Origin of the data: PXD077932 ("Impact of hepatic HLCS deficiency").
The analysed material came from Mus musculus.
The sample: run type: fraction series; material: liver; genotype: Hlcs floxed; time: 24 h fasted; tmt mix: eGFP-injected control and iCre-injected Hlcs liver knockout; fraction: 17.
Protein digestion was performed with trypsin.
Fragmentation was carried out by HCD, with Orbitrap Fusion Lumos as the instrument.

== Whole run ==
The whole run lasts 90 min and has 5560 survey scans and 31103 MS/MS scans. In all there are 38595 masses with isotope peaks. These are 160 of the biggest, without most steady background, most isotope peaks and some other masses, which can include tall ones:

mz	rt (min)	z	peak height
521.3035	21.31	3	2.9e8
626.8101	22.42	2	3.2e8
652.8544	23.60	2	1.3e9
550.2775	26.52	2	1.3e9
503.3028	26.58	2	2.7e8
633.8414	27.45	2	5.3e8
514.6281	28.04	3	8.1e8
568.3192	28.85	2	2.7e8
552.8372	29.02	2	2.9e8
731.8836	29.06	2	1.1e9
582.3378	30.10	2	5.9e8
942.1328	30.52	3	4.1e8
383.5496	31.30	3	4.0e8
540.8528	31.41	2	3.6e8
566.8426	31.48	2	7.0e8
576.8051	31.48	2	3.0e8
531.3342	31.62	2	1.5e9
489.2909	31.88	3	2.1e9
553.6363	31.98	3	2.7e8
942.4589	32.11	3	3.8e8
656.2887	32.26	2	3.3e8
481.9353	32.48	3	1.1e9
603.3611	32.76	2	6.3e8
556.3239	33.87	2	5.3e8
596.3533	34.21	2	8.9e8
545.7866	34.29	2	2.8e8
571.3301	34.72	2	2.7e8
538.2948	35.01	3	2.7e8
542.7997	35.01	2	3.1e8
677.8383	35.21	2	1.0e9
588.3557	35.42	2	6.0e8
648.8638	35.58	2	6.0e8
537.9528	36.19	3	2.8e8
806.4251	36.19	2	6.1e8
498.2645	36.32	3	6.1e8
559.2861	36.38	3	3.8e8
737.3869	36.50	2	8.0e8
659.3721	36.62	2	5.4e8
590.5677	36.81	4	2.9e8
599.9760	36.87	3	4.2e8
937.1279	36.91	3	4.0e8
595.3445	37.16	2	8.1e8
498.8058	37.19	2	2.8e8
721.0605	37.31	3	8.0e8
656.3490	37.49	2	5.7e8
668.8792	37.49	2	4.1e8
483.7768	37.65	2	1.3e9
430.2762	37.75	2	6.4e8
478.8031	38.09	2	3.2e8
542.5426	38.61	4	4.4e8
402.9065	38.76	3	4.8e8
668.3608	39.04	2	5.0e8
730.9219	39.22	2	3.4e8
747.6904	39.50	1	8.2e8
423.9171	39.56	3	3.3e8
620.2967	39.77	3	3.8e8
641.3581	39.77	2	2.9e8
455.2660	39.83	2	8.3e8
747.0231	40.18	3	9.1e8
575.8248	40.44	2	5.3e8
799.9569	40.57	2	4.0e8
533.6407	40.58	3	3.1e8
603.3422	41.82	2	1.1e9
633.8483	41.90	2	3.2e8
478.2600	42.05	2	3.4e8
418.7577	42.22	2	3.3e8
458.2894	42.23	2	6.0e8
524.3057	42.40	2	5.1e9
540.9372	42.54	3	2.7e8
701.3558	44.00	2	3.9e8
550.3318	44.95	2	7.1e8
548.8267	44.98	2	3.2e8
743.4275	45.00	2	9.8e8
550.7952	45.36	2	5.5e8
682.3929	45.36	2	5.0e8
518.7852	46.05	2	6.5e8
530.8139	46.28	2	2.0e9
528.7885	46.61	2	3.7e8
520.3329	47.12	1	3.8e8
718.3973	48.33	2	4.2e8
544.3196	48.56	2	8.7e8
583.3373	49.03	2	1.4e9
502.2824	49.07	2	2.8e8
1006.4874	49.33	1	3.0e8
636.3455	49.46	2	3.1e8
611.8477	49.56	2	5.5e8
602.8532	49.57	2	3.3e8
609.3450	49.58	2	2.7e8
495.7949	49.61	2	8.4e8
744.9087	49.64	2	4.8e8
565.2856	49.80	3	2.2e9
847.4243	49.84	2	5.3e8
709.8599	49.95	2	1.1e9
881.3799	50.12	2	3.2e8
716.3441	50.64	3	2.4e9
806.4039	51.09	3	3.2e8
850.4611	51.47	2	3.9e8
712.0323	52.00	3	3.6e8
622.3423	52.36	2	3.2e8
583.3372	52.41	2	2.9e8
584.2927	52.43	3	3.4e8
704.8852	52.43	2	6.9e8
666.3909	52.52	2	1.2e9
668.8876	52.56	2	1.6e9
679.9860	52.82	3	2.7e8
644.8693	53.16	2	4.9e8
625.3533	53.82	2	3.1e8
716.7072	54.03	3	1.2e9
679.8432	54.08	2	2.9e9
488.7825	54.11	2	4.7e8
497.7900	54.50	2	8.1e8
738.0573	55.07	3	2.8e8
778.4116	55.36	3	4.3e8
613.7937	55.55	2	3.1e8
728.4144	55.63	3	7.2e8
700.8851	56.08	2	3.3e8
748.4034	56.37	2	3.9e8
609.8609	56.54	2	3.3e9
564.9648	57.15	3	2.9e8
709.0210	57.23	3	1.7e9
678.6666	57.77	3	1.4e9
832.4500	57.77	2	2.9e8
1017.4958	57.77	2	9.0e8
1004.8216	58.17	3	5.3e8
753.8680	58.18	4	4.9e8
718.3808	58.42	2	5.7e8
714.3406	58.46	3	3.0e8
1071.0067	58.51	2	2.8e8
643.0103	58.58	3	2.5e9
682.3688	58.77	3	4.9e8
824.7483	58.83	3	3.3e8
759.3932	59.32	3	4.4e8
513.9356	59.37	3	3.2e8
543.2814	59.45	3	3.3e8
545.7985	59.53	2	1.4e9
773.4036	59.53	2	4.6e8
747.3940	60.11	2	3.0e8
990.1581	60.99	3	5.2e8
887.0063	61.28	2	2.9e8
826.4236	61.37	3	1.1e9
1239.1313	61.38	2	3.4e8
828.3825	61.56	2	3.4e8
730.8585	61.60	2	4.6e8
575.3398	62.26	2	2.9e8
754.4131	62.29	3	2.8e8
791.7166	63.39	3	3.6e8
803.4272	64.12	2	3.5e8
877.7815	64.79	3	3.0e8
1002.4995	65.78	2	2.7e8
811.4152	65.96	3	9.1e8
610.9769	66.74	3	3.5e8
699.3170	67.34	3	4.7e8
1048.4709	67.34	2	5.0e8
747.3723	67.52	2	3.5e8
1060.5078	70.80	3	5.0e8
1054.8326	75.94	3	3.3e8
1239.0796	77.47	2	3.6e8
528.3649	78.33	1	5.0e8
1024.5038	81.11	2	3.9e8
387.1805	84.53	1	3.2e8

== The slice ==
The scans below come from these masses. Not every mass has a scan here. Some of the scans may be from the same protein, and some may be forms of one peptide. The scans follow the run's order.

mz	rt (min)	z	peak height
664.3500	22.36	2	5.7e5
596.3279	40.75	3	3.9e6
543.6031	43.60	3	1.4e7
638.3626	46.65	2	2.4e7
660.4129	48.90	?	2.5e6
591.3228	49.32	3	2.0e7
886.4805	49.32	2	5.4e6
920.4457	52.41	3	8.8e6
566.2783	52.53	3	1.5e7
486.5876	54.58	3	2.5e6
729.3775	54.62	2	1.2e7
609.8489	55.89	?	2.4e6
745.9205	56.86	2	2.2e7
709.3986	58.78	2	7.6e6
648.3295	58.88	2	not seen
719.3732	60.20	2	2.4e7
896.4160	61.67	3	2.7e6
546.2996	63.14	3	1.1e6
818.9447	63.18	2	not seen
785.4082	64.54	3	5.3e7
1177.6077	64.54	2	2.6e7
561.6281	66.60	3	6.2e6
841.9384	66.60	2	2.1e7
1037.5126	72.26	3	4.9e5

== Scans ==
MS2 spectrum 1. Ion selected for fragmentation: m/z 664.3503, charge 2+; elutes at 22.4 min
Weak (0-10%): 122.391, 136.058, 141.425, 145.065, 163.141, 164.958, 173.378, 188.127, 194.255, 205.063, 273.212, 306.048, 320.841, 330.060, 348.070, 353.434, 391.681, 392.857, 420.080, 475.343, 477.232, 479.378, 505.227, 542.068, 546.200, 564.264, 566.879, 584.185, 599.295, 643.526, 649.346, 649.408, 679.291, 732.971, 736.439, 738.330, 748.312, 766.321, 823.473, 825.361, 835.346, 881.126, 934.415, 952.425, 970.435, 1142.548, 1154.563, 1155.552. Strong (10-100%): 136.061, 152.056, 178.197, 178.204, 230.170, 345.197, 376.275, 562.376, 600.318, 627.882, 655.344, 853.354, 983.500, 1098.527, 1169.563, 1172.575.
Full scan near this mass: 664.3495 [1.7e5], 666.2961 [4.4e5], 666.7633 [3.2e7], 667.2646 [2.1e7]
Putative peptide: [+229.1629]-DC[+57.0215]SSSSVK[+229.1629]
Conf.: near certain
Source protein: Diphthine methyltransferase (Dph7, Q9CYU6)
Ion assignments: 230.170 whole tag | 345.197 b1 | 376.275 y1 | 475.343 y2 | 477.232 a2 | 505.227 b2 | 562.376 y3 | 564.264 a3 | 649.408 y4 | 655.344 precursor-H2O²⁺ | 679.291 b4 | 736.439 y5 | 738.330 a5 | 748.312 b5-H2O | 766.321 b5 | 823.473 y6 | 825.361 a6 | 835.346 b6-H2O | 853.354 b6 | 934.415 b7-H2O | 952.425 b7 | 983.500 y7

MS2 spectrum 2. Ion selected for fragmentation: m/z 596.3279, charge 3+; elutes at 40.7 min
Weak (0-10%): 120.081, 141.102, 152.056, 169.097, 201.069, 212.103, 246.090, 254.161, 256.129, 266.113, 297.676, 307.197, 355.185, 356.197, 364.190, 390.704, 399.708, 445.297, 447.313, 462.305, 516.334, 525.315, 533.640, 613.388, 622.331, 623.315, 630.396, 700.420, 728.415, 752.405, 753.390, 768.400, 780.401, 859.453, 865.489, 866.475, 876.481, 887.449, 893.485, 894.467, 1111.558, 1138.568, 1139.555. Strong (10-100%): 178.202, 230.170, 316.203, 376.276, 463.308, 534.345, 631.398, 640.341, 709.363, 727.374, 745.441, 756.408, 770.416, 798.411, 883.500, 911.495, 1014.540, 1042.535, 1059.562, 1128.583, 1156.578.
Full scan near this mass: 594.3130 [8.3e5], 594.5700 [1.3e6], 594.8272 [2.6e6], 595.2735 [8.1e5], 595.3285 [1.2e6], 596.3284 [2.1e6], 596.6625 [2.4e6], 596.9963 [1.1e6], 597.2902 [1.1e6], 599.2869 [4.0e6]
Putative peptide: RPISADSAIMNPASK[+229.1629]
Conf.: near certain
Source protein: Clathrin heavy chain 1 (Cltc, Q68FD5)
Ion assignments: 141.102 internal PA-CO | 169.097 internal PA | 212.103 internal NP | 230.170 whole tag | 246.090 internal MN | 254.161 b2 | 256.129 internal PAS | 307.197 y4-H2O²⁺ | 316.203 y4²⁺ | 355.185 b7-H2O²⁺ | 364.190 b7²⁺ | 376.276 y1 | 390.704 b8-H2O²⁺ | 399.708 b8²⁺ | 445.297 y2-H2O | 463.308 y2 | 516.334 y3-H2O | 525.315 b5 | 534.345 y3 | 613.388 y4-H2O | 622.331 b6-H2O | 623.315 b6-NH3 | 631.398 y4 | 640.341 b6 | 709.363 b7-H2O | 727.374 b7 | 728.415 y5-NH3 | 745.441 y5 | 770.416 a8 | 780.401 b8-H2O | 798.411 b8 | 859.453 y6-NH3 | 876.481 y6 | 883.500 a9 | 893.485 b9-H2O | 894.467 b9-NH3 | 911.495 b9 | 1014.540 a10 | 1042.535 b10 | 1128.583 a11 | 1138.568 b11-H2O | 1139.555 b11-NH3 | 1156.578 b11

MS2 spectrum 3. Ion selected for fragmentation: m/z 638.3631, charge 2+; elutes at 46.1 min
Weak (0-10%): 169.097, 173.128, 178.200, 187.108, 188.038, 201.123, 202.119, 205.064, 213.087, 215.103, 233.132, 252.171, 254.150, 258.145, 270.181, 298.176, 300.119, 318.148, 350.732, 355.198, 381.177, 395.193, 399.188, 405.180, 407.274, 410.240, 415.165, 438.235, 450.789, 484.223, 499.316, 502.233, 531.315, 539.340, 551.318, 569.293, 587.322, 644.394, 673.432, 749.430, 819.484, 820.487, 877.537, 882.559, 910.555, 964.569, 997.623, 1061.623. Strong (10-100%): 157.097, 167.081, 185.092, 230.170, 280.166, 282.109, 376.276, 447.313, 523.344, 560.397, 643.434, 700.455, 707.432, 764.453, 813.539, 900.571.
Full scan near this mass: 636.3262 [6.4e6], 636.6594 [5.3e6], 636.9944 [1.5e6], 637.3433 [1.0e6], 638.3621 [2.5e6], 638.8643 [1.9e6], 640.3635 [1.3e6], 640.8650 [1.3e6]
Putative peptide: VDPSLGM[+15.9949]IAK[+229.1629]
Conf.: near certain
Source protein: Carnitine O-palmitoyltransferase 1, liver isoform (Cpt1a, P97742)
Ion assignments: 187.108 a2 | 215.103 b2 | 230.170 whole tag | 258.145 internal SLG | 280.166 internal PSL-H2O | 282.109 internal DPS-H2O | 298.176 internal PSL | 300.119 internal DPS | 318.148 internal LGM[+15.9949] | 355.198 internal PSLG | 376.276 y1 | 381.177 b4-H2O | 399.188 b4 | 405.180 internal SLGM[+15.9949] | 447.313 y2 | 499.316 y8-CH4SO²⁺ | 502.233 internal PSLGM[+15.9949] | 531.315 y8²⁺ | 560.397 y3 | 569.293 b6 | 643.434 y4-CH4SO | 700.455 y5-CH4SO | 707.432 y4 | 764.453 y5 | 813.539 y6-CH4SO | 877.537 y6 | 900.571 y7-CH4SO | 964.569 y7 | 997.623 y8-CH4SO | 1061.623 y8

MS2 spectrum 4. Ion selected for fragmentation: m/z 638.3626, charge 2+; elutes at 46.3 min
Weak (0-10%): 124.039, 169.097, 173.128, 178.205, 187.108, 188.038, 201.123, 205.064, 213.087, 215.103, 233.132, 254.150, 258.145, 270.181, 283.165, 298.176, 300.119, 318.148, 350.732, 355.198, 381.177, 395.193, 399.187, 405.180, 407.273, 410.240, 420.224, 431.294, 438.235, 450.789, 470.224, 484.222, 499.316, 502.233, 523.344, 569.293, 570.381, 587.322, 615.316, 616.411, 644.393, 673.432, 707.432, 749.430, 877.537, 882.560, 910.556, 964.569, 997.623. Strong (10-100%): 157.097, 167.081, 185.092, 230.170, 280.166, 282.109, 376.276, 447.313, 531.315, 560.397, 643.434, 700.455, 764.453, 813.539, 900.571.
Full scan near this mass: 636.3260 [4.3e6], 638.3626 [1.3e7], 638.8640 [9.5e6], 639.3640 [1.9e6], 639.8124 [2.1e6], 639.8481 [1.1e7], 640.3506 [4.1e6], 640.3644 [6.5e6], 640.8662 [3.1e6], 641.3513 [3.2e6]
The same precursor as scan 3 and at about the same time. Shared peaks include scan 3's y1, y2, y3, y4, y5, y6, y7 and y8²⁺.
Putative peptide: VDPSLGM[+15.9949]IAK[+229.1629]
Conf.: near certain
Source protein: Carnitine O-palmitoyltransferase 1, liver isoform (Cpt1a, P97742)
Ion assignments: 187.108 a2 | 215.103 b2 | 230.170 whole tag | 258.145 internal SLG | 280.166 internal PSL-H2O | 282.109 internal DPS-H2O | 298.176 internal PSL | 300.119 internal DPS | 318.148 internal LGM[+15.9949] | 355.198 internal PSLG | 376.276 y1 | 381.177 b4-H2O | 399.187 b4 | 405.180 internal SLGM[+15.9949] | 447.313 y2 | 499.316 y8-CH4SO²⁺ | 502.233 internal PSLGM[+15.9949] | 531.315 y8²⁺ | 560.397 y3 | 569.293 b6 | 615.316 internal PSLGM[+15.9949]I | 643.434 y4-CH4SO | 700.455 y5-CH4SO | 707.432 y4 | 764.453 y5 | 813.539 y6-CH4SO | 877.537 y6 | 900.571 y7-CH4SO | 964.569 y7 | 997.623 y8-CH4SO

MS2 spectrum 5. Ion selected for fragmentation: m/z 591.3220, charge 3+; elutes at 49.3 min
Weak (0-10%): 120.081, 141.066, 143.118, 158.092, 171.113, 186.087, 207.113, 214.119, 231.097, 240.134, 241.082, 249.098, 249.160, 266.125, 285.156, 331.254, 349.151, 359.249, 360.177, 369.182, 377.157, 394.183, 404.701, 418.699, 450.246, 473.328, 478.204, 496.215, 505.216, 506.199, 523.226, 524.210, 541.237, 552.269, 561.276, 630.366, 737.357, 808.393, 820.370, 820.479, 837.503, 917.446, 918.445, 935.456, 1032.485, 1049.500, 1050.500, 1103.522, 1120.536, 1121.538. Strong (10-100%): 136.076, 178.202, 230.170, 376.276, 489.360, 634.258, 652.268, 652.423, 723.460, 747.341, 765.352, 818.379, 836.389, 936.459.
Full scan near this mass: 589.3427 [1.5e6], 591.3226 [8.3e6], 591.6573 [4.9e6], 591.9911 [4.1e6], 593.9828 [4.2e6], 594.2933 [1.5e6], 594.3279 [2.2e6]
Putative peptide: EEQHQLAVNAYLK[+229.1629]
Conf.: near certain
Source protein: Eukaryotic translation initiation factor 3 subunit A (Eif3a, P23116)
Ion assignments: 136.076 imm. Y | 143.118 internal AV-CO | 158.092 internal NA-CO | 171.113 internal AV | 186.087 internal NA | 214.119 internal VN | 230.170 whole tag | 231.097 a2 | 241.082 b2-H2O | 266.125 internal QH | 285.156 internal AVN | 349.151 internal NAY | 359.249 y1-NH3 | 376.276 y1 | 394.183 internal QHQ | 418.699 b7²⁺ | 450.246 internal HQLA | 489.360 y2 | 496.215 a4 | 506.199 b4-H2O | 523.226 internal EQHQ | 524.210 b4 | 634.258 b5-H2O | 652.268 b5 | 652.423 y3 | 723.460 y4 | 737.357 a6 | 747.341 b6-H2O | 765.352 b6 | 808.393 a7 | 818.379 b7-H2O | 820.479 y5-NH3 | 836.389 b7 | 837.503 y5 | 917.446 b8-H2O | 935.456 b8 | 1049.500 b9 | 1120.536 b10

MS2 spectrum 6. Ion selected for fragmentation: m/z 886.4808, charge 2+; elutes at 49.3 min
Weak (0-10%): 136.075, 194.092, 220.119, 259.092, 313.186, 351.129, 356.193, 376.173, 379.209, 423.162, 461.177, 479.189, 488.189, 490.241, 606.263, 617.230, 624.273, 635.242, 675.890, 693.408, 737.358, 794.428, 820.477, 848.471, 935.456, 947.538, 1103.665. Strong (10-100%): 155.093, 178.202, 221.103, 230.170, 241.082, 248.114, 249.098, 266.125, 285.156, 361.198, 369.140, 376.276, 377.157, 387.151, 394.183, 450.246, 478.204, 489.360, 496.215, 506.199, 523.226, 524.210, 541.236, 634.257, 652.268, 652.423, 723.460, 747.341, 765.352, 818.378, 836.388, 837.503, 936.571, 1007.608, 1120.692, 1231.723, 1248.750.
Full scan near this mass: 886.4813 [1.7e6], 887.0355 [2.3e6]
The same neutral mass as scan 5, at another charge and at about the same time. Shared peaks include that scan's b6, b7, b8, y1, y2, y3, y4 and y5.
Putative peptide: EEQHQLAVNAYLK[+229.1629]
Conf.: near certain
Source protein: Eukaryotic translation initiation factor 3 subunit A (Eif3a, P23116)
Ion assignments: 136.075 imm. Y | 230.170 whole tag | 241.082 b2-H2O | 259.092 b2 | 266.125 internal QH | 285.156 internal AVN | 313.186 internal QLA | 356.193 internal AVNA | 369.140 b3-H2O | 376.276 y1 | 379.209 internal HQL | 387.151 b3 | 394.183 internal QHQ | 450.246 internal HQLA | 489.360 y2 | 496.215 a4 | 506.199 b4-H2O | 523.226 internal EQHQ | 524.210 b4 | 624.273 a5 | 634.257 b5-H2O | 635.242 b5-NH3 | 652.268 b5 | 652.423 y3 | 693.408 y10²⁺ | 723.460 y4 | 737.358 a6 | 747.341 b6-H2O | 765.352 b6 | 818.378 b7-H2O | 820.477 y5-NH3 | 836.388 b7 | 837.503 y5 | 935.456 b8 | 936.571 y6 | 1007.608 y7 | 1103.665 y8-NH3 | 1120.692 y8 | 1231.723 y9-NH3 | 1248.750 y9

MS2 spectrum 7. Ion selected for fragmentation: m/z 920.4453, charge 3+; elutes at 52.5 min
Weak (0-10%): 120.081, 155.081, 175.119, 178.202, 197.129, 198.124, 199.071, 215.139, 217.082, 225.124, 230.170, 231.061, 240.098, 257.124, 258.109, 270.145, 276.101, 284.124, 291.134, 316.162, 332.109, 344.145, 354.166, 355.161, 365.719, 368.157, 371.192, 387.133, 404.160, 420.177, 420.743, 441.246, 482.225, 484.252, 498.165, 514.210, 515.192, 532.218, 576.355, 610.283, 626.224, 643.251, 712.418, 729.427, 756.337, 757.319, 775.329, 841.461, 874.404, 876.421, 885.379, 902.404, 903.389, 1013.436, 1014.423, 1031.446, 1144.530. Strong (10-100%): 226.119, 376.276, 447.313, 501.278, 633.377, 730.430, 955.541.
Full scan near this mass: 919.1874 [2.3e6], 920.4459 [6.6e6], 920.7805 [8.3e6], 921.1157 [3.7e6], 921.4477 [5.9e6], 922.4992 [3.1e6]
Putative peptide: ELEQQM[+15.9949]QQILDDTSEPQPGEAK[+229.1629]
Conf.: very likely
Source protein: Carnitine O-palmitoyltransferase 1, liver isoform (Cpt1a, P97742)
Ion assignments: 155.081 internal PG | 198.124 internal PQ-CO | 199.071 internal DT-H2O | 215.139 a2 | 217.082 internal DT | 225.124 b2-H2O | 226.119 internal PQ | 230.170 whole tag | 231.061 internal DD | 240.098 internal EQ-H2O | 257.124 internal QQ | 258.109 internal EQ | 276.101 internal QM[+15.9949] | 284.124 internal PGE | 332.109 internal DDT | 344.145 internal LDD | 354.166 b3-H2O | 355.161 internal EPQ | 365.719 y5²⁺ | 371.192 internal LEQ | 376.276 y1 | 404.160 internal QQM[+15.9949] | 420.743 y6-H2O²⁺ | 447.313 y2 | 482.225 b4-H2O | 532.218 internal QQM[+15.9949]Q | 576.355 y3 | 610.283 b5-H2O | 633.377 y4 | 712.418 y5-H2O | 730.430 y5 | 757.319 b6-H2O | 775.329 b6 | 841.461 y6-NH3 | 885.379 b7-H2O | 903.389 b7 | 955.541 y7 | 1013.436 b8-H2O | 1014.423 b8-NH3 | 1031.446 b8 | 1144.530 b9

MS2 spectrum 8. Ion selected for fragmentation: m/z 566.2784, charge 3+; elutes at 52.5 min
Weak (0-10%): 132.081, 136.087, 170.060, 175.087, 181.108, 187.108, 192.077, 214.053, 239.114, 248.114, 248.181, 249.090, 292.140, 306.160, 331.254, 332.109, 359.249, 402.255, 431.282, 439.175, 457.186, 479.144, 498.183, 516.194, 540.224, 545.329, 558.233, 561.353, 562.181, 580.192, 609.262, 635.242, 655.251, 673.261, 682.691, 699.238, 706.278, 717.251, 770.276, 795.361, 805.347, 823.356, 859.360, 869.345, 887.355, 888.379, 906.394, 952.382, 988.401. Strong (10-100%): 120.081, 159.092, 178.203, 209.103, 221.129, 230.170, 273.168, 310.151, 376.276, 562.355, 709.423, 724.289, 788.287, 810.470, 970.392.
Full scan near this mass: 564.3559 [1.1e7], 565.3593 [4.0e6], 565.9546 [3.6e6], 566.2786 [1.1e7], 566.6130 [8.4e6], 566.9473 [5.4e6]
Putative peptide: AHTM[+15.9949]TDDVTFWK[+229.1629]
Conf.: near certain
Source protein: Clathrin heavy chain 1 (Cltc, Q68FD5)
Ion assignments: 120.081 imm. F | 159.092 imm. W | 181.108 a2 | 209.103 b2 | 230.170 whole tag | 239.114 internal HT | 249.090 internal TM[+15.9949] | 273.168 y2-NH3²⁺ | 292.140 b3-H2O | 310.151 b3 | 332.109 internal TDD | 359.249 y1-NH3 | 376.276 y1 | 439.175 b4-H2O | 457.186 b4 | 479.144 internal M[+15.9949]TDD | 540.224 b5-H2O | 545.329 y2-NH3 | 558.233 b5 | 562.355 y2 | 609.262 b6-CH4SO | 655.251 b6-H2O | 673.261 b6 | 709.423 y3 | 724.289 b7-CH4SO | 770.276 b7-H2O | 788.287 b7 | 810.470 y4 | 823.356 b8-CH4SO | 859.360 a8 | 869.345 b8-H2O | 887.355 b8 | 970.392 b9-H2O | 988.401 b9

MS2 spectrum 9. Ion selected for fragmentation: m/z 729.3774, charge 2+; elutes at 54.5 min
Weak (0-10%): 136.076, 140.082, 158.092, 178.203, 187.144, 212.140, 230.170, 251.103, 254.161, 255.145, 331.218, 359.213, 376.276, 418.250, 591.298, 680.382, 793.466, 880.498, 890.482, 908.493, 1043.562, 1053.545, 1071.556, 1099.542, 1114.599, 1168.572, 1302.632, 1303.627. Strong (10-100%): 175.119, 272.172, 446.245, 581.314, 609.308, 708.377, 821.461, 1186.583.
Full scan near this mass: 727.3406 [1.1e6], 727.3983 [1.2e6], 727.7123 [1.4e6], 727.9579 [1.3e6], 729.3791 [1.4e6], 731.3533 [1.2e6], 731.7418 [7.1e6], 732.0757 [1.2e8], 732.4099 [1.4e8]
Putative peptide: [+229.1629]-ESYVLSYDPR
Conf.: near certain
Source protein: Endonuclease G, mitochondrial (Endog, O08600)
Ion assignments: 136.076 imm. Y | 158.092 y1-NH3 | 175.119 y1 | 230.170 whole tag | 251.103 internal SY | 254.161 y2-H2O | 255.145 y2-NH3 | 272.172 y2 | 331.218 a1 | 359.213 b1 | 418.250 a2 | 446.245 b2 | 581.314 a3 | 591.298 b3-H2O | 609.308 b3 | 680.382 a4 | 708.377 b4 | 793.466 a5 | 821.461 b5 | 880.498 a6 | 890.482 b6-H2O | 908.493 b6 | 1043.562 a7 | 1053.545 b7-H2O | 1071.556 b7 | 1099.542 y9 | 1168.572 b8-H2O | 1186.583 b8

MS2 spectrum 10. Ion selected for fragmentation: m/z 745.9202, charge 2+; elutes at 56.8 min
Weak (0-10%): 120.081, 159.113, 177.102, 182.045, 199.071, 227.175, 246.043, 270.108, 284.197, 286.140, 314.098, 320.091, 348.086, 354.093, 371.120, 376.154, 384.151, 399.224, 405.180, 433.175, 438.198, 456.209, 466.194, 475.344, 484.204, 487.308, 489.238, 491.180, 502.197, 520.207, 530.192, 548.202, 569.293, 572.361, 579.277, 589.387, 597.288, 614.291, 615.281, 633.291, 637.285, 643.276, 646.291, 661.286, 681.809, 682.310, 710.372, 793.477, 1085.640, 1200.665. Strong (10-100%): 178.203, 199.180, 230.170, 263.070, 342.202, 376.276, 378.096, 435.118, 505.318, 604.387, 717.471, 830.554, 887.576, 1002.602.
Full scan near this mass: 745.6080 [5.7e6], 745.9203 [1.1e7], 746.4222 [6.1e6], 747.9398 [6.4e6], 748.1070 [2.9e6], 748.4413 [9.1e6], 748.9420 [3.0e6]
Putative peptide: LLDM[+15.9949]DGIIVEK[+229.1629]
Conf.: near certain
Source protein: Eukaryotic translation initiation factor 3 subunit A (Eif3a, P23116)
Ion assignments: 199.180 a2 | 227.175 b2 | 230.170 whole tag | 263.070 internal DM[+15.9949] | 284.197 internal GII | 286.140 internal DGI | 320.091 internal M[+15.9949]DG | 342.202 b3 | 376.154 internal LDM[+15.9949] | 376.276 y1 | 378.096 internal DM[+15.9949]D | 399.224 internal DGII | 433.175 internal M[+15.9949]DGI | 435.118 internal DM[+15.9949]DG | 487.308 y2-H2O | 489.238 b4 | 491.180 internal LDM[+15.9949]D | 505.318 y2 | 597.288 b6-CH4SO | 604.387 y3 | 633.291 a6 | 643.276 b6-H2O | 661.286 b6 | 710.372 b7-CH4SO | 717.471 y4 | 830.554 y5 | 887.576 y6 | 1002.602 y7 | 1085.640 y8-CH4SO | 1200.665 y9-CH4SO

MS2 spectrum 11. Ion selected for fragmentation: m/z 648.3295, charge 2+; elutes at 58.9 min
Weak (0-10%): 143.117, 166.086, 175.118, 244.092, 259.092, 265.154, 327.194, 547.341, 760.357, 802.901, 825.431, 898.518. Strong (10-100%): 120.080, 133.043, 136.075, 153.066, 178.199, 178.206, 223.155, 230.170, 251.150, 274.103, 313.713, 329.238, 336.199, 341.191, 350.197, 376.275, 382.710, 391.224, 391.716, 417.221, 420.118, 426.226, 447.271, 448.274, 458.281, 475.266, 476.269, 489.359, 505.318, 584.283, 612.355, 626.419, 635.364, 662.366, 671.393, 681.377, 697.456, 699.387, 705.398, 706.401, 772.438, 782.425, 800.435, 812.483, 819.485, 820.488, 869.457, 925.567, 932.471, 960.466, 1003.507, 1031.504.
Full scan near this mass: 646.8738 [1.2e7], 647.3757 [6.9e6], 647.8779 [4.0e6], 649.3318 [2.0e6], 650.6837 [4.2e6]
Putative peptide: [+229.1629]-VEPGSTC[+57.0215]AVF
Conf.: near certain
Source protein: Alcohol dehydrogenase class-3 (Adh5, P28474)
Ion assignments: 120.080 imm. F | 133.043 imm. C(cam) | 166.086 y1 | 230.170 whole tag | 265.154 y2 | 329.238 b1 | 458.281 b2 | 612.355 b4 | 671.393 a5 | 681.377 b5-H2O | 699.387 b5 | 772.438 a6 | 782.425 b6-H2O | 800.435 b6 | 932.471 a7 | 960.466 b7 | 1003.507 a8 | 1031.504 b8

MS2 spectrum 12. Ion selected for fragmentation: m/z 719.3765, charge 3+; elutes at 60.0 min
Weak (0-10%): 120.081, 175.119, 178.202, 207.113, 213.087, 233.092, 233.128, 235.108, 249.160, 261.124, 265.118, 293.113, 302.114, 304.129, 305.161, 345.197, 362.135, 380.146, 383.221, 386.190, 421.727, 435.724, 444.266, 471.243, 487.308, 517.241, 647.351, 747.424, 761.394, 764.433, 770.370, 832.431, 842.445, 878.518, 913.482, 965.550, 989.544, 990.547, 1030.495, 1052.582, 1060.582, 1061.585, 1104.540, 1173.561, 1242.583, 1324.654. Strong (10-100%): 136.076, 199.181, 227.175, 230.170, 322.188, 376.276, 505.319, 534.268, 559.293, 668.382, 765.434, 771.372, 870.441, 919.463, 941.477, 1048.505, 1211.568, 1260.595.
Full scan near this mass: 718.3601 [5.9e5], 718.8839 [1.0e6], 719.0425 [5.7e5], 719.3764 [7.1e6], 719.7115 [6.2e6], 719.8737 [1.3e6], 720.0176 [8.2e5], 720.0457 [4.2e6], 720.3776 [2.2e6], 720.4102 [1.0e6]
Putative peptide: [+229.1629]-DVDPDVAYSSIPYEK[+229.1629]
Conf.: near certain
Source protein: Leukotriene A-4 hydrolase (Lta4h, P24527)
Ion assignments: 136.076 imm. Y | 207.113 internal AY-CO | 213.087 internal DP | 230.170 whole tag | 233.128 internal PY-CO | 235.108 internal AY | 261.124 internal PY | 265.118 internal YE-CO | 293.113 internal YE | 345.197 b1 | 376.276 y1 | 383.221 y4²⁺ | 444.266 b2 | 487.308 y2-H2O | 505.319 y2 | 559.293 b3 | 668.382 y3 | 747.424 y4-H2O | 765.434 y4 | 771.372 b5 | 842.445 a6 | 870.441 b6 | 878.518 y5 | 913.482 a7 | 941.477 b7 | 965.550 y6 | 1052.582 y7 | 1104.540 b8 | 1173.561 b9-H2O | 1260.595 b10-H2O

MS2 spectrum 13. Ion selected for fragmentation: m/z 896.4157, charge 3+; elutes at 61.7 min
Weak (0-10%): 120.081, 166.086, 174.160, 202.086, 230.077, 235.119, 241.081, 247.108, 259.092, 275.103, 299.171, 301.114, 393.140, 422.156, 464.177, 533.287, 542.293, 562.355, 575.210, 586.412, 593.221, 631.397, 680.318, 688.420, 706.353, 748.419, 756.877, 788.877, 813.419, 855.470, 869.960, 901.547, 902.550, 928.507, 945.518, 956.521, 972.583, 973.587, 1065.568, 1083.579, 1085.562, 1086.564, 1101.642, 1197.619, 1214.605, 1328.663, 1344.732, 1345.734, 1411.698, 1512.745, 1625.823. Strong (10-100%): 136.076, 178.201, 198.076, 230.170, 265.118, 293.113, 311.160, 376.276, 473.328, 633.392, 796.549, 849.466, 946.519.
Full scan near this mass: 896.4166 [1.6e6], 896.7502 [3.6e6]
Putative peptide: YEEYDNAIITM[+15.9949]MNHPTDAWK[+229.1629]
Conf.: very likely
Source protein: Clathrin heavy chain 1 (Cltc, Q68FD5)
Ion assignments: 136.076 imm. Y | 230.077 internal DN | 230.170 whole tag | 235.119 internal HP | 241.081 internal EE-H2O | 259.092 internal EE | 265.118 a2 | 275.103 b2-H2O | 293.113 b2 | 299.171 internal NAI | 301.114 internal DNA | 376.276 y1 | 393.140 internal YDN | 422.156 b3 | 464.177 internal YDNA | 533.287 y7-H2O²⁺ | 542.293 y7²⁺ | 562.355 y2 | 633.392 y3 | 748.419 y4 | 756.877 y11-CH4SO²⁺ | 788.877 y11²⁺ | 849.466 y5 | 928.507 y6-H2O | 946.519 y6 | 1065.568 y7-H2O | 1083.579 y7 | 1197.619 y8 | 1328.663 y9 | 1411.698 y10-CH4SO | 1512.745 y11-CH4SO | 1625.823 y12-CH4SO

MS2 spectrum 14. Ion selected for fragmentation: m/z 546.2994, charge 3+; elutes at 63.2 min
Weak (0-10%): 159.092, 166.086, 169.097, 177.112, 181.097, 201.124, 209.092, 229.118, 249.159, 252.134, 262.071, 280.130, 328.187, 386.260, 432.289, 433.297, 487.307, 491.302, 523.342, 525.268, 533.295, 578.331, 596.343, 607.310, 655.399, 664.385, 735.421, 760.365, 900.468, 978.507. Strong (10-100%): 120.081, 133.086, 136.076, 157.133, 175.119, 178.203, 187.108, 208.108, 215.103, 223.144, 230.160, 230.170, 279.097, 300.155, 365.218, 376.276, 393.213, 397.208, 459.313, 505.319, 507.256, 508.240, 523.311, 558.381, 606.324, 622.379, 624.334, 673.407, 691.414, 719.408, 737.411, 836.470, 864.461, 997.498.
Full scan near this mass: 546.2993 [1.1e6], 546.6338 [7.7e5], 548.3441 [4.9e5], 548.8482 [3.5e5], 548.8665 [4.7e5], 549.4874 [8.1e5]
Putative peptide: QPALDVLYDVM[+15.9949]K[+229.1629]
Conf.: near certain
Source protein: Eukaryotic translation initiation factor 3 subunit A (Eif3a, P23116)
Ion assignments: 136.076 imm. Y | 169.097 internal PA | 187.108 internal DV-CO | 201.124 internal LD-CO | 208.108 b2-H2O | 209.092 b2-NH3 | 215.103 internal DV | 229.118 internal LD | 230.170 whole tag | 279.097 internal YD | 280.130 b3-NH3 | 300.155 internal ALD | 328.187 internal LDV | 376.276 y1 | 393.213 b4-NH3 | 397.208 internal PALD | 459.313 y2-CH4SO | 507.256 b5-H2O | 508.240 b5-NH3 | 523.311 y2 | 525.268 b5 | 558.381 y3-CH4SO | 596.343 a6 | 606.324 b6-H2O | 607.310 b6-NH3 | 622.379 y3 | 624.334 b6 | 673.407 y4-CH4SO | 719.408 b7-H2O | 836.470 y5-CH4SO | 997.498 b9-H2O

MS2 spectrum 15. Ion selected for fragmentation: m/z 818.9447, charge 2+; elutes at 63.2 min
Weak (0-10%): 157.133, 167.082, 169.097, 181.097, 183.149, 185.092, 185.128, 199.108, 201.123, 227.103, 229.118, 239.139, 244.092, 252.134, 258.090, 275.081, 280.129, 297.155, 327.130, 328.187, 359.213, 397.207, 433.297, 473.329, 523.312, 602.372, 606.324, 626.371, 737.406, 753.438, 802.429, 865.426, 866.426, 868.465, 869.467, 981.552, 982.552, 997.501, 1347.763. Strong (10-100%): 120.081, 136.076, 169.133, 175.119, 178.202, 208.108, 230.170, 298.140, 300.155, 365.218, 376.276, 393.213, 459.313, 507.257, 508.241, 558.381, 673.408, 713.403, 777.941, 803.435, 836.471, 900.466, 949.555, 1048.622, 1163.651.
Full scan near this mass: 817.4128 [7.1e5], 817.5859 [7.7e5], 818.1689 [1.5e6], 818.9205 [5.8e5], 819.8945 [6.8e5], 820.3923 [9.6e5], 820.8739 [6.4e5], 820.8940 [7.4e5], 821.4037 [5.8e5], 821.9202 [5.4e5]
Putative peptide: QPALDVLYDVM[+15.9949]K[+229.1629]
Conf.: very likely
Source protein: Eukaryotic translation initiation factor 3 subunit A (Eif3a, P23116)
Ion assignments: 136.076 imm. Y | 208.108 b2-H2O | 230.170 whole tag | 280.129 b3-NH3 | 297.155 b3 | 300.155 internal ALD | 328.187 internal LDV | 376.276 y1 | 393.213 b4-NH3 | 397.207 internal PALD | 459.313 y2-CH4SO | 507.257 b5-H2O | 508.241 b5-NH3 | 523.312 y2 | 558.381 y3-CH4SO | 606.324 b6-H2O | 673.408 y4-CH4SO | 737.406 b7 | 836.471 y5-CH4SO | 900.466 b8 | 949.555 y6-CH4SO | 997.501 b9-H2O | 1048.622 y7-CH4SO | 1163.651 y8-CH4SO | 1347.763 y10-CH4SO

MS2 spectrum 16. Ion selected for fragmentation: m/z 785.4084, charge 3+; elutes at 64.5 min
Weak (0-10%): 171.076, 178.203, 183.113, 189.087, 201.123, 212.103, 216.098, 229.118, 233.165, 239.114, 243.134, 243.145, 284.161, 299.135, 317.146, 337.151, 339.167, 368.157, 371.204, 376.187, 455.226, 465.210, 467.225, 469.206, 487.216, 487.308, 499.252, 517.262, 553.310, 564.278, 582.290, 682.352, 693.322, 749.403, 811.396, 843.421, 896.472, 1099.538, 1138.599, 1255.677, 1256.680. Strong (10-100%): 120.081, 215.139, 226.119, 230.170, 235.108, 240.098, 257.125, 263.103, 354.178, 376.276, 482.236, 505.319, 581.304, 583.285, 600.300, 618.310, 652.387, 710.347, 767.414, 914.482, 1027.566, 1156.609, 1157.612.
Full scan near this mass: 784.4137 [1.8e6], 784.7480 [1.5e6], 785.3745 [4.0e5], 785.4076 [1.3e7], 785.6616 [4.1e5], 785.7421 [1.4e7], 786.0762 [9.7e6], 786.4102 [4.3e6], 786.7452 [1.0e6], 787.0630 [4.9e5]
Putative peptide: LSTSQTPQQQVELFDFEK[+229.1629]
Conf.: near certain
Source protein: Carnitine O-palmitoyltransferase 1, liver isoform (Cpt1a, P97742)
Ion assignments: 120.081 imm. F | 171.076 internal ST-H2O | 183.113 b2-H2O | 189.087 internal ST | 201.123 b2 | 215.139 internal EL-CO | 216.098 internal SQ | 226.119 internal PQ | 229.118 internal VE | 230.170 whole tag | 235.108 internal FD-CO | 243.134 internal EL | 257.125 internal QQ | 263.103 internal FD | 284.161 b3-H2O | 299.135 internal TSQ-H2O | 317.146 internal TSQ | 354.178 internal PQQ | 376.187 internal LFD | 376.276 y1 | 455.226 internal QTPQ | 482.236 internal PQQQ | 487.308 y2-H2O | 499.252 b5-H2O | 505.319 y2 | 517.262 b5 | 581.304 internal PQQQV | 600.300 b6-H2O | 618.310 b6 | 652.387 y3 | 710.347 internal PQQQVE | 749.403 y4-H2O | 767.414 y4 | 843.421 b8 | 896.472 y5-H2O | 914.482 y5 | 1027.566 y6 | 1099.538 b10 | 1138.599 y7-H2O | 1156.609 y7 | 1157.612 y7 iso1 | 1255.677 y8 | 1256.680 y8 iso1

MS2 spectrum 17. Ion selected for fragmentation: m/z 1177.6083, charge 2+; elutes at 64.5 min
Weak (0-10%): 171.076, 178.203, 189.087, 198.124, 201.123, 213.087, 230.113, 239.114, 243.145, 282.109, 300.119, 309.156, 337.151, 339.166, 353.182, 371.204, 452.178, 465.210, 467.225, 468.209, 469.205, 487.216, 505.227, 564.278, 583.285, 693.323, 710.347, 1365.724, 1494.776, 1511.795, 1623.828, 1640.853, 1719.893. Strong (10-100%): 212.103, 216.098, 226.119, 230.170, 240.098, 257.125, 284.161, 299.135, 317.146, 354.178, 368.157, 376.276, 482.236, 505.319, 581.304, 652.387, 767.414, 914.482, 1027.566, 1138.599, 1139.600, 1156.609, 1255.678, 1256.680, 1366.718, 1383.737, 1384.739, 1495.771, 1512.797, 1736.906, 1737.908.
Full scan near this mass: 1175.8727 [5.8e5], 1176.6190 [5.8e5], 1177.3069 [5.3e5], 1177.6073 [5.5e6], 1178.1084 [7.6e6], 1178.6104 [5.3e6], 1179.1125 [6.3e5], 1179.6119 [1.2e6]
The same neutral mass as scan 16, in a different charge state and at about the same time. Recurring here: that scan's y1, y2, y3, y4, y5, y6, y7 and y8.
Putative peptide: LSTSQTPQQQVELFDFEK[+229.1629]
Conf.: near certain
Source protein: Carnitine O-palmitoyltransferase 1, liver isoform (Cpt1a, P97742)
Ion assignments: 171.076 internal ST-H2O | 189.087 internal ST | 198.124 internal PQ-CO | 201.123 b2 | 212.103 internal QT-H2O | 216.098 internal SQ | 226.119 internal PQ | 230.113 internal QT | 230.170 whole tag | 257.125 internal QQ | 284.161 b3-H2O | 299.135 internal TSQ-H2O | 317.146 internal TSQ | 354.178 internal PQQ | 376.276 y1 | 482.236 internal PQQQ | 505.227 internal ELFD | 505.319 y2 | 581.304 internal PQQQV | 652.387 y3 | 710.347 internal PQQQVE | 767.414 y4 | 914.482 y5 | 1027.566 y6 | 1138.599 y7-H2O | 1139.600 y7-H2O iso1 | 1156.609 y7 | 1255.678 y8 | 1256.680 y8 iso1 | 1365.724 y9-H2O | 1366.718 y9-NH3 | 1383.737 y9 | 1384.739 y9 iso1 | 1494.776 y10-NH3 | 1495.771 y10-NH3 iso1 | 1511.795 y10 | 1512.797 y10 iso1 | 1719.893 y12-NH3 | 1736.906 y12

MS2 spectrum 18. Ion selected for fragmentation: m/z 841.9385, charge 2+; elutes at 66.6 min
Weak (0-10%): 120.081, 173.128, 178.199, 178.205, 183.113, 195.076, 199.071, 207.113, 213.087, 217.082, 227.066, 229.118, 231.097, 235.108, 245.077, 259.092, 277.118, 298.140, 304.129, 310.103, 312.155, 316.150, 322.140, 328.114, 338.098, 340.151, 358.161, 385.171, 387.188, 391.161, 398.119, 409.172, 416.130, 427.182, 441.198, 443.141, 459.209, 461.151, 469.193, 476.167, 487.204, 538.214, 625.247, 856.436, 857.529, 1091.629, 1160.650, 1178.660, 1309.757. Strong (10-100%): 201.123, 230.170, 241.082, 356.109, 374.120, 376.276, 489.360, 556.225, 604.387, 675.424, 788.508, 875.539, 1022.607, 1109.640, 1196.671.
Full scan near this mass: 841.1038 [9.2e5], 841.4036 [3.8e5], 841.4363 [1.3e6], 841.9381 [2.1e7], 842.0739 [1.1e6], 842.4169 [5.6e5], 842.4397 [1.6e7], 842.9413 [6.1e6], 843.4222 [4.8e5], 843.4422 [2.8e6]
Putative peptide: EEDLSSFSIADLK[+229.1629]
Conf.: near certain
Source protein: Leukotriene A-4 hydrolase (Lta4h, P24527)
Ion assignments: 120.081 imm. F | 173.128 internal LS-CO | 183.113 internal LS-H2O | 201.123 internal LS | 207.113 internal SF-CO | 217.082 internal ED-CO | 227.066 internal ED-H2O | 229.118 internal DL | 230.170 whole tag | 231.097 a2 | 235.108 internal SF | 241.082 b2-H2O | 245.077 internal ED | 259.092 b2 | 298.140 internal DLS-H2O | 304.129 internal SSF-H2O | 316.150 internal DLS | 322.140 internal SSF | 340.151 internal EDL-H2O | 356.109 b3-H2O | 358.161 internal EDL | 374.120 b3 | 376.276 y1 | 387.188 internal SIAD | 409.172 internal SSFS | 459.209 a4 | 469.193 b4-H2O | 487.204 b4 | 489.360 y2 | 556.225 b5-H2O | 604.387 y3 | 675.424 y4 | 788.508 y5 | 857.529 y6-H2O | 875.539 y6 | 1022.607 y7 | 1091.629 y8-H2O | 1109.640 y8 | 1178.660 y9-H2O | 1196.671 y9 | 1309.757 y10

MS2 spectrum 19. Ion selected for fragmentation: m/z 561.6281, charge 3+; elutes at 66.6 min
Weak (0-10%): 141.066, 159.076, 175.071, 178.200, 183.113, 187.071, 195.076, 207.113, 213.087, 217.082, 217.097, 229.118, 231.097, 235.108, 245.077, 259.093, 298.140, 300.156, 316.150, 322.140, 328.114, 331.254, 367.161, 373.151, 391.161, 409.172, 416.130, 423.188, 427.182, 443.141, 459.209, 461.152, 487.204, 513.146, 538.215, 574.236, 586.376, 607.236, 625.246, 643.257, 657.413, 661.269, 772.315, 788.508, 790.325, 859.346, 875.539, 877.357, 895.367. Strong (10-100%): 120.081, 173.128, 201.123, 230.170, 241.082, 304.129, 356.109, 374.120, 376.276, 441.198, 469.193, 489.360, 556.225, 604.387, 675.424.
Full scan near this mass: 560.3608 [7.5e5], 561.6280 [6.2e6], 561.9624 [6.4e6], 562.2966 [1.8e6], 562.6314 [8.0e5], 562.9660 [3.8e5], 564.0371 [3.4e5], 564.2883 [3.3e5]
Same neutral mass as scan 18, in a different charge state and at about the same time. The peaks in common include scan 18's b3, b4, y1, y2, y3, y4, y5 and y6.
Putative peptide: EEDLSSFSIADLK[+229.1629]
Conf.: near certain
Source protein: Leukotriene A-4 hydrolase (Lta4h, P24527)
Ion assignments: 120.081 imm. F | 159.076 internal AD-CO | 173.128 internal LS-CO | 175.071 internal SS | 183.113 internal LS-H2O | 187.071 internal AD | 201.123 internal LS | 207.113 internal SF-CO | 217.082 internal ED-CO | 217.097 internal SF-H2O | 229.118 internal DL | 230.170 whole tag | 231.097 a2 | 235.108 internal SF | 241.082 b2-H2O | 245.077 internal ED | 259.093 b2 | 298.140 internal DLS-H2O | 300.156 internal IAD | 304.129 internal SSF-H2O | 316.150 internal DLS | 322.140 internal SSF | 356.109 b3-H2O | 374.120 b3 | 376.276 y1 | 409.172 internal SSFS | 459.209 a4 | 469.193 b4-H2O | 487.204 b4 | 489.360 y2 | 556.225 b5-H2O | 574.236 b5 | 586.376 y3-H2O | 604.387 y3 | 643.257 b6-H2O | 657.413 y4-H2O | 661.269 b6 | 675.424 y4 | 788.508 y5 | 790.325 b7-H2O | 875.539 y6 | 877.357 b8-H2O | 895.367 b8

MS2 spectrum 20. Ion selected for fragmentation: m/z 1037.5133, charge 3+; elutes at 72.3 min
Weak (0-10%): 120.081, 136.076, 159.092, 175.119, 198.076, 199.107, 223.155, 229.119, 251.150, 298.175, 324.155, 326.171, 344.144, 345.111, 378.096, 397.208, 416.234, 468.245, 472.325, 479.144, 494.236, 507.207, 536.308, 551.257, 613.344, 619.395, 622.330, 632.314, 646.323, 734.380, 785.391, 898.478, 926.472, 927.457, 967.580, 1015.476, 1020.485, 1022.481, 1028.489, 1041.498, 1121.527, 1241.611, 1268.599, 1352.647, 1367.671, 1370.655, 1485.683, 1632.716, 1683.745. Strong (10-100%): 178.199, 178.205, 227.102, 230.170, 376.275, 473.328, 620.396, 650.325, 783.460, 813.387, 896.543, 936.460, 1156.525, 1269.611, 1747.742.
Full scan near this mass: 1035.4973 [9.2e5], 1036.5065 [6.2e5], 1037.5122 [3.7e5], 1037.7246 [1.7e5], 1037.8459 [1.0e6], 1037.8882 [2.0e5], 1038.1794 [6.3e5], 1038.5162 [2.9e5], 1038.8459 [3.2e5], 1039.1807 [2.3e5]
Putative peptide: HLGADGVYLDDLTDM[+15.9949]DPEVAALYFPK[+229.1629]
Conf.: near certain
Source protein: Phosphatidate phosphatase LPIN1 (Lpin1, Q91ZP3)
Ion assignments: 120.081 imm. F | 136.076 imm. Y | 199.107 internal PE-CO | 223.155 a2 | 227.102 internal PE | 229.119 internal LD | 230.170 whole tag | 251.150 b2 | 326.171 internal PEV | 344.144 internal LDD | 376.275 y1 | 378.096 internal DM[+15.9949]D | 397.208 internal PEVA | 468.245 internal PEVAA | 473.328 y2 | 479.144 internal TDM[+15.9949]D | 494.236 b5 | 507.207 internal YLDD | 551.257 b6 | 620.396 y3 | 622.330 a7 | 632.314 b7-H2O | 650.325 b7 | 783.460 y4 | 785.391 a8 | 813.387 b8 | 896.543 y5 | 898.478 a9 | 926.472 b9 | 967.580 y6 | 1041.498 b10 | 1156.525 b11 | 1241.611 a12 | 1269.611 b12 | 1352.647 b13-H2O | 1370.655 b13 | 1485.683 b14 | 1632.716 b15 | 1683.745 b16-CH4SO | 1747.742 b16

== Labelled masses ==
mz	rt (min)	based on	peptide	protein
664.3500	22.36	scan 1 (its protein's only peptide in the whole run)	[+229.1629]-DC[+57.0215]SSSSVK[+229.1629]	Dph7 (rests on one peptide)
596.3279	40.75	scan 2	RPISADSAIMNPASK[+229.1629]	Cltc
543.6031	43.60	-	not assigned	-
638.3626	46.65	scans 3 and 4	VDPSLGM[+15.9949]IAK[+229.1629]	Cpt1a
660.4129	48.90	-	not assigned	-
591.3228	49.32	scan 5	EEQHQLAVNAYLK[+229.1629]	Eif3a
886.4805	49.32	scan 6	EEQHQLAVNAYLK[+229.1629]	Eif3a
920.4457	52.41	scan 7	ELEQQM[+15.9949]QQILDDTSEPQPGEAK[+229.1629]	Cpt1a
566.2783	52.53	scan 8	AHTM[+15.9949]TDDVTFWK[+229.1629]	Cltc
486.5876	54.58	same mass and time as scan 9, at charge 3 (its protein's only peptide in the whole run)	[+229.1629]-ESYVLSYDPR	Endog (rests on one peptide)
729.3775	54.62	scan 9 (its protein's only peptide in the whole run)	[+229.1629]-ESYVLSYDPR	Endog (rests on one peptide)
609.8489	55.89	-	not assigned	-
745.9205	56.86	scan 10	LLDM[+15.9949]DGIIVEK[+229.1629]	Eif3a
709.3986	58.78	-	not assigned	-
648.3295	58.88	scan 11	[+229.1629]-VEPGSTC[+57.0215]AVF	Adh5
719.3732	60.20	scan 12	[+229.1629]-DVDPDVAYSSIPYEK[+229.1629]	Lta4h
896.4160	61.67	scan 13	YEEYDNAIITM[+15.9949]MNHPTDAWK[+229.1629]	Cltc
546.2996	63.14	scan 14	QPALDVLYDVM[+15.9949]K[+229.1629]	Eif3a
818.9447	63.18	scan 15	QPALDVLYDVM[+15.9949]K[+229.1629]	Eif3a
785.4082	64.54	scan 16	LSTSQTPQQQVELFDFEK[+229.1629]	Cpt1a
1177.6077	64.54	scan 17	LSTSQTPQQQVELFDFEK[+229.1629]	Cpt1a
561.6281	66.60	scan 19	EEDLSSFSIADLK[+229.1629]	Lta4h
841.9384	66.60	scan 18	EEDLSSFSIADLK[+229.1629]	Lta4h
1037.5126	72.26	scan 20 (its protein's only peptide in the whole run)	HLGADGVYLDDLTDM[+15.9949]DPEVAALYFPK[+229.1629]	Lpin1 (rests on one peptide)

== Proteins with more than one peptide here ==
- Scans 2, 8 and 13: 3 peptides of Clathrin heavy chain 1 (Cltc, Q68FD5). These scans cover residues 64-78, 101-112 and 1368-1387 of its 1675 residues.
- Scans 3, 4, 7, 16 and 17: 3 peptides of Carnitine O-palmitoyltransferase 1, liver isoform (Cpt1a, P97742). These scans cover residues 77-86, 358-379 and 684-701 of its 773 residues.
- Scans 5, 6, 10, 14 and 15: 3 peptides of Eukaryotic translation initiation factor 3 subunit A (Eif3a, P23116). These scans cover residues 25-36, 341-351 and 547-559 of its 1344 residues.
- Scans 12, 18 and 19: 2 peptides of Leukotriene A-4 hydrolase (Lta4h, P24527). These scans cover residues 372-386 and 481-493 of its 611 residues.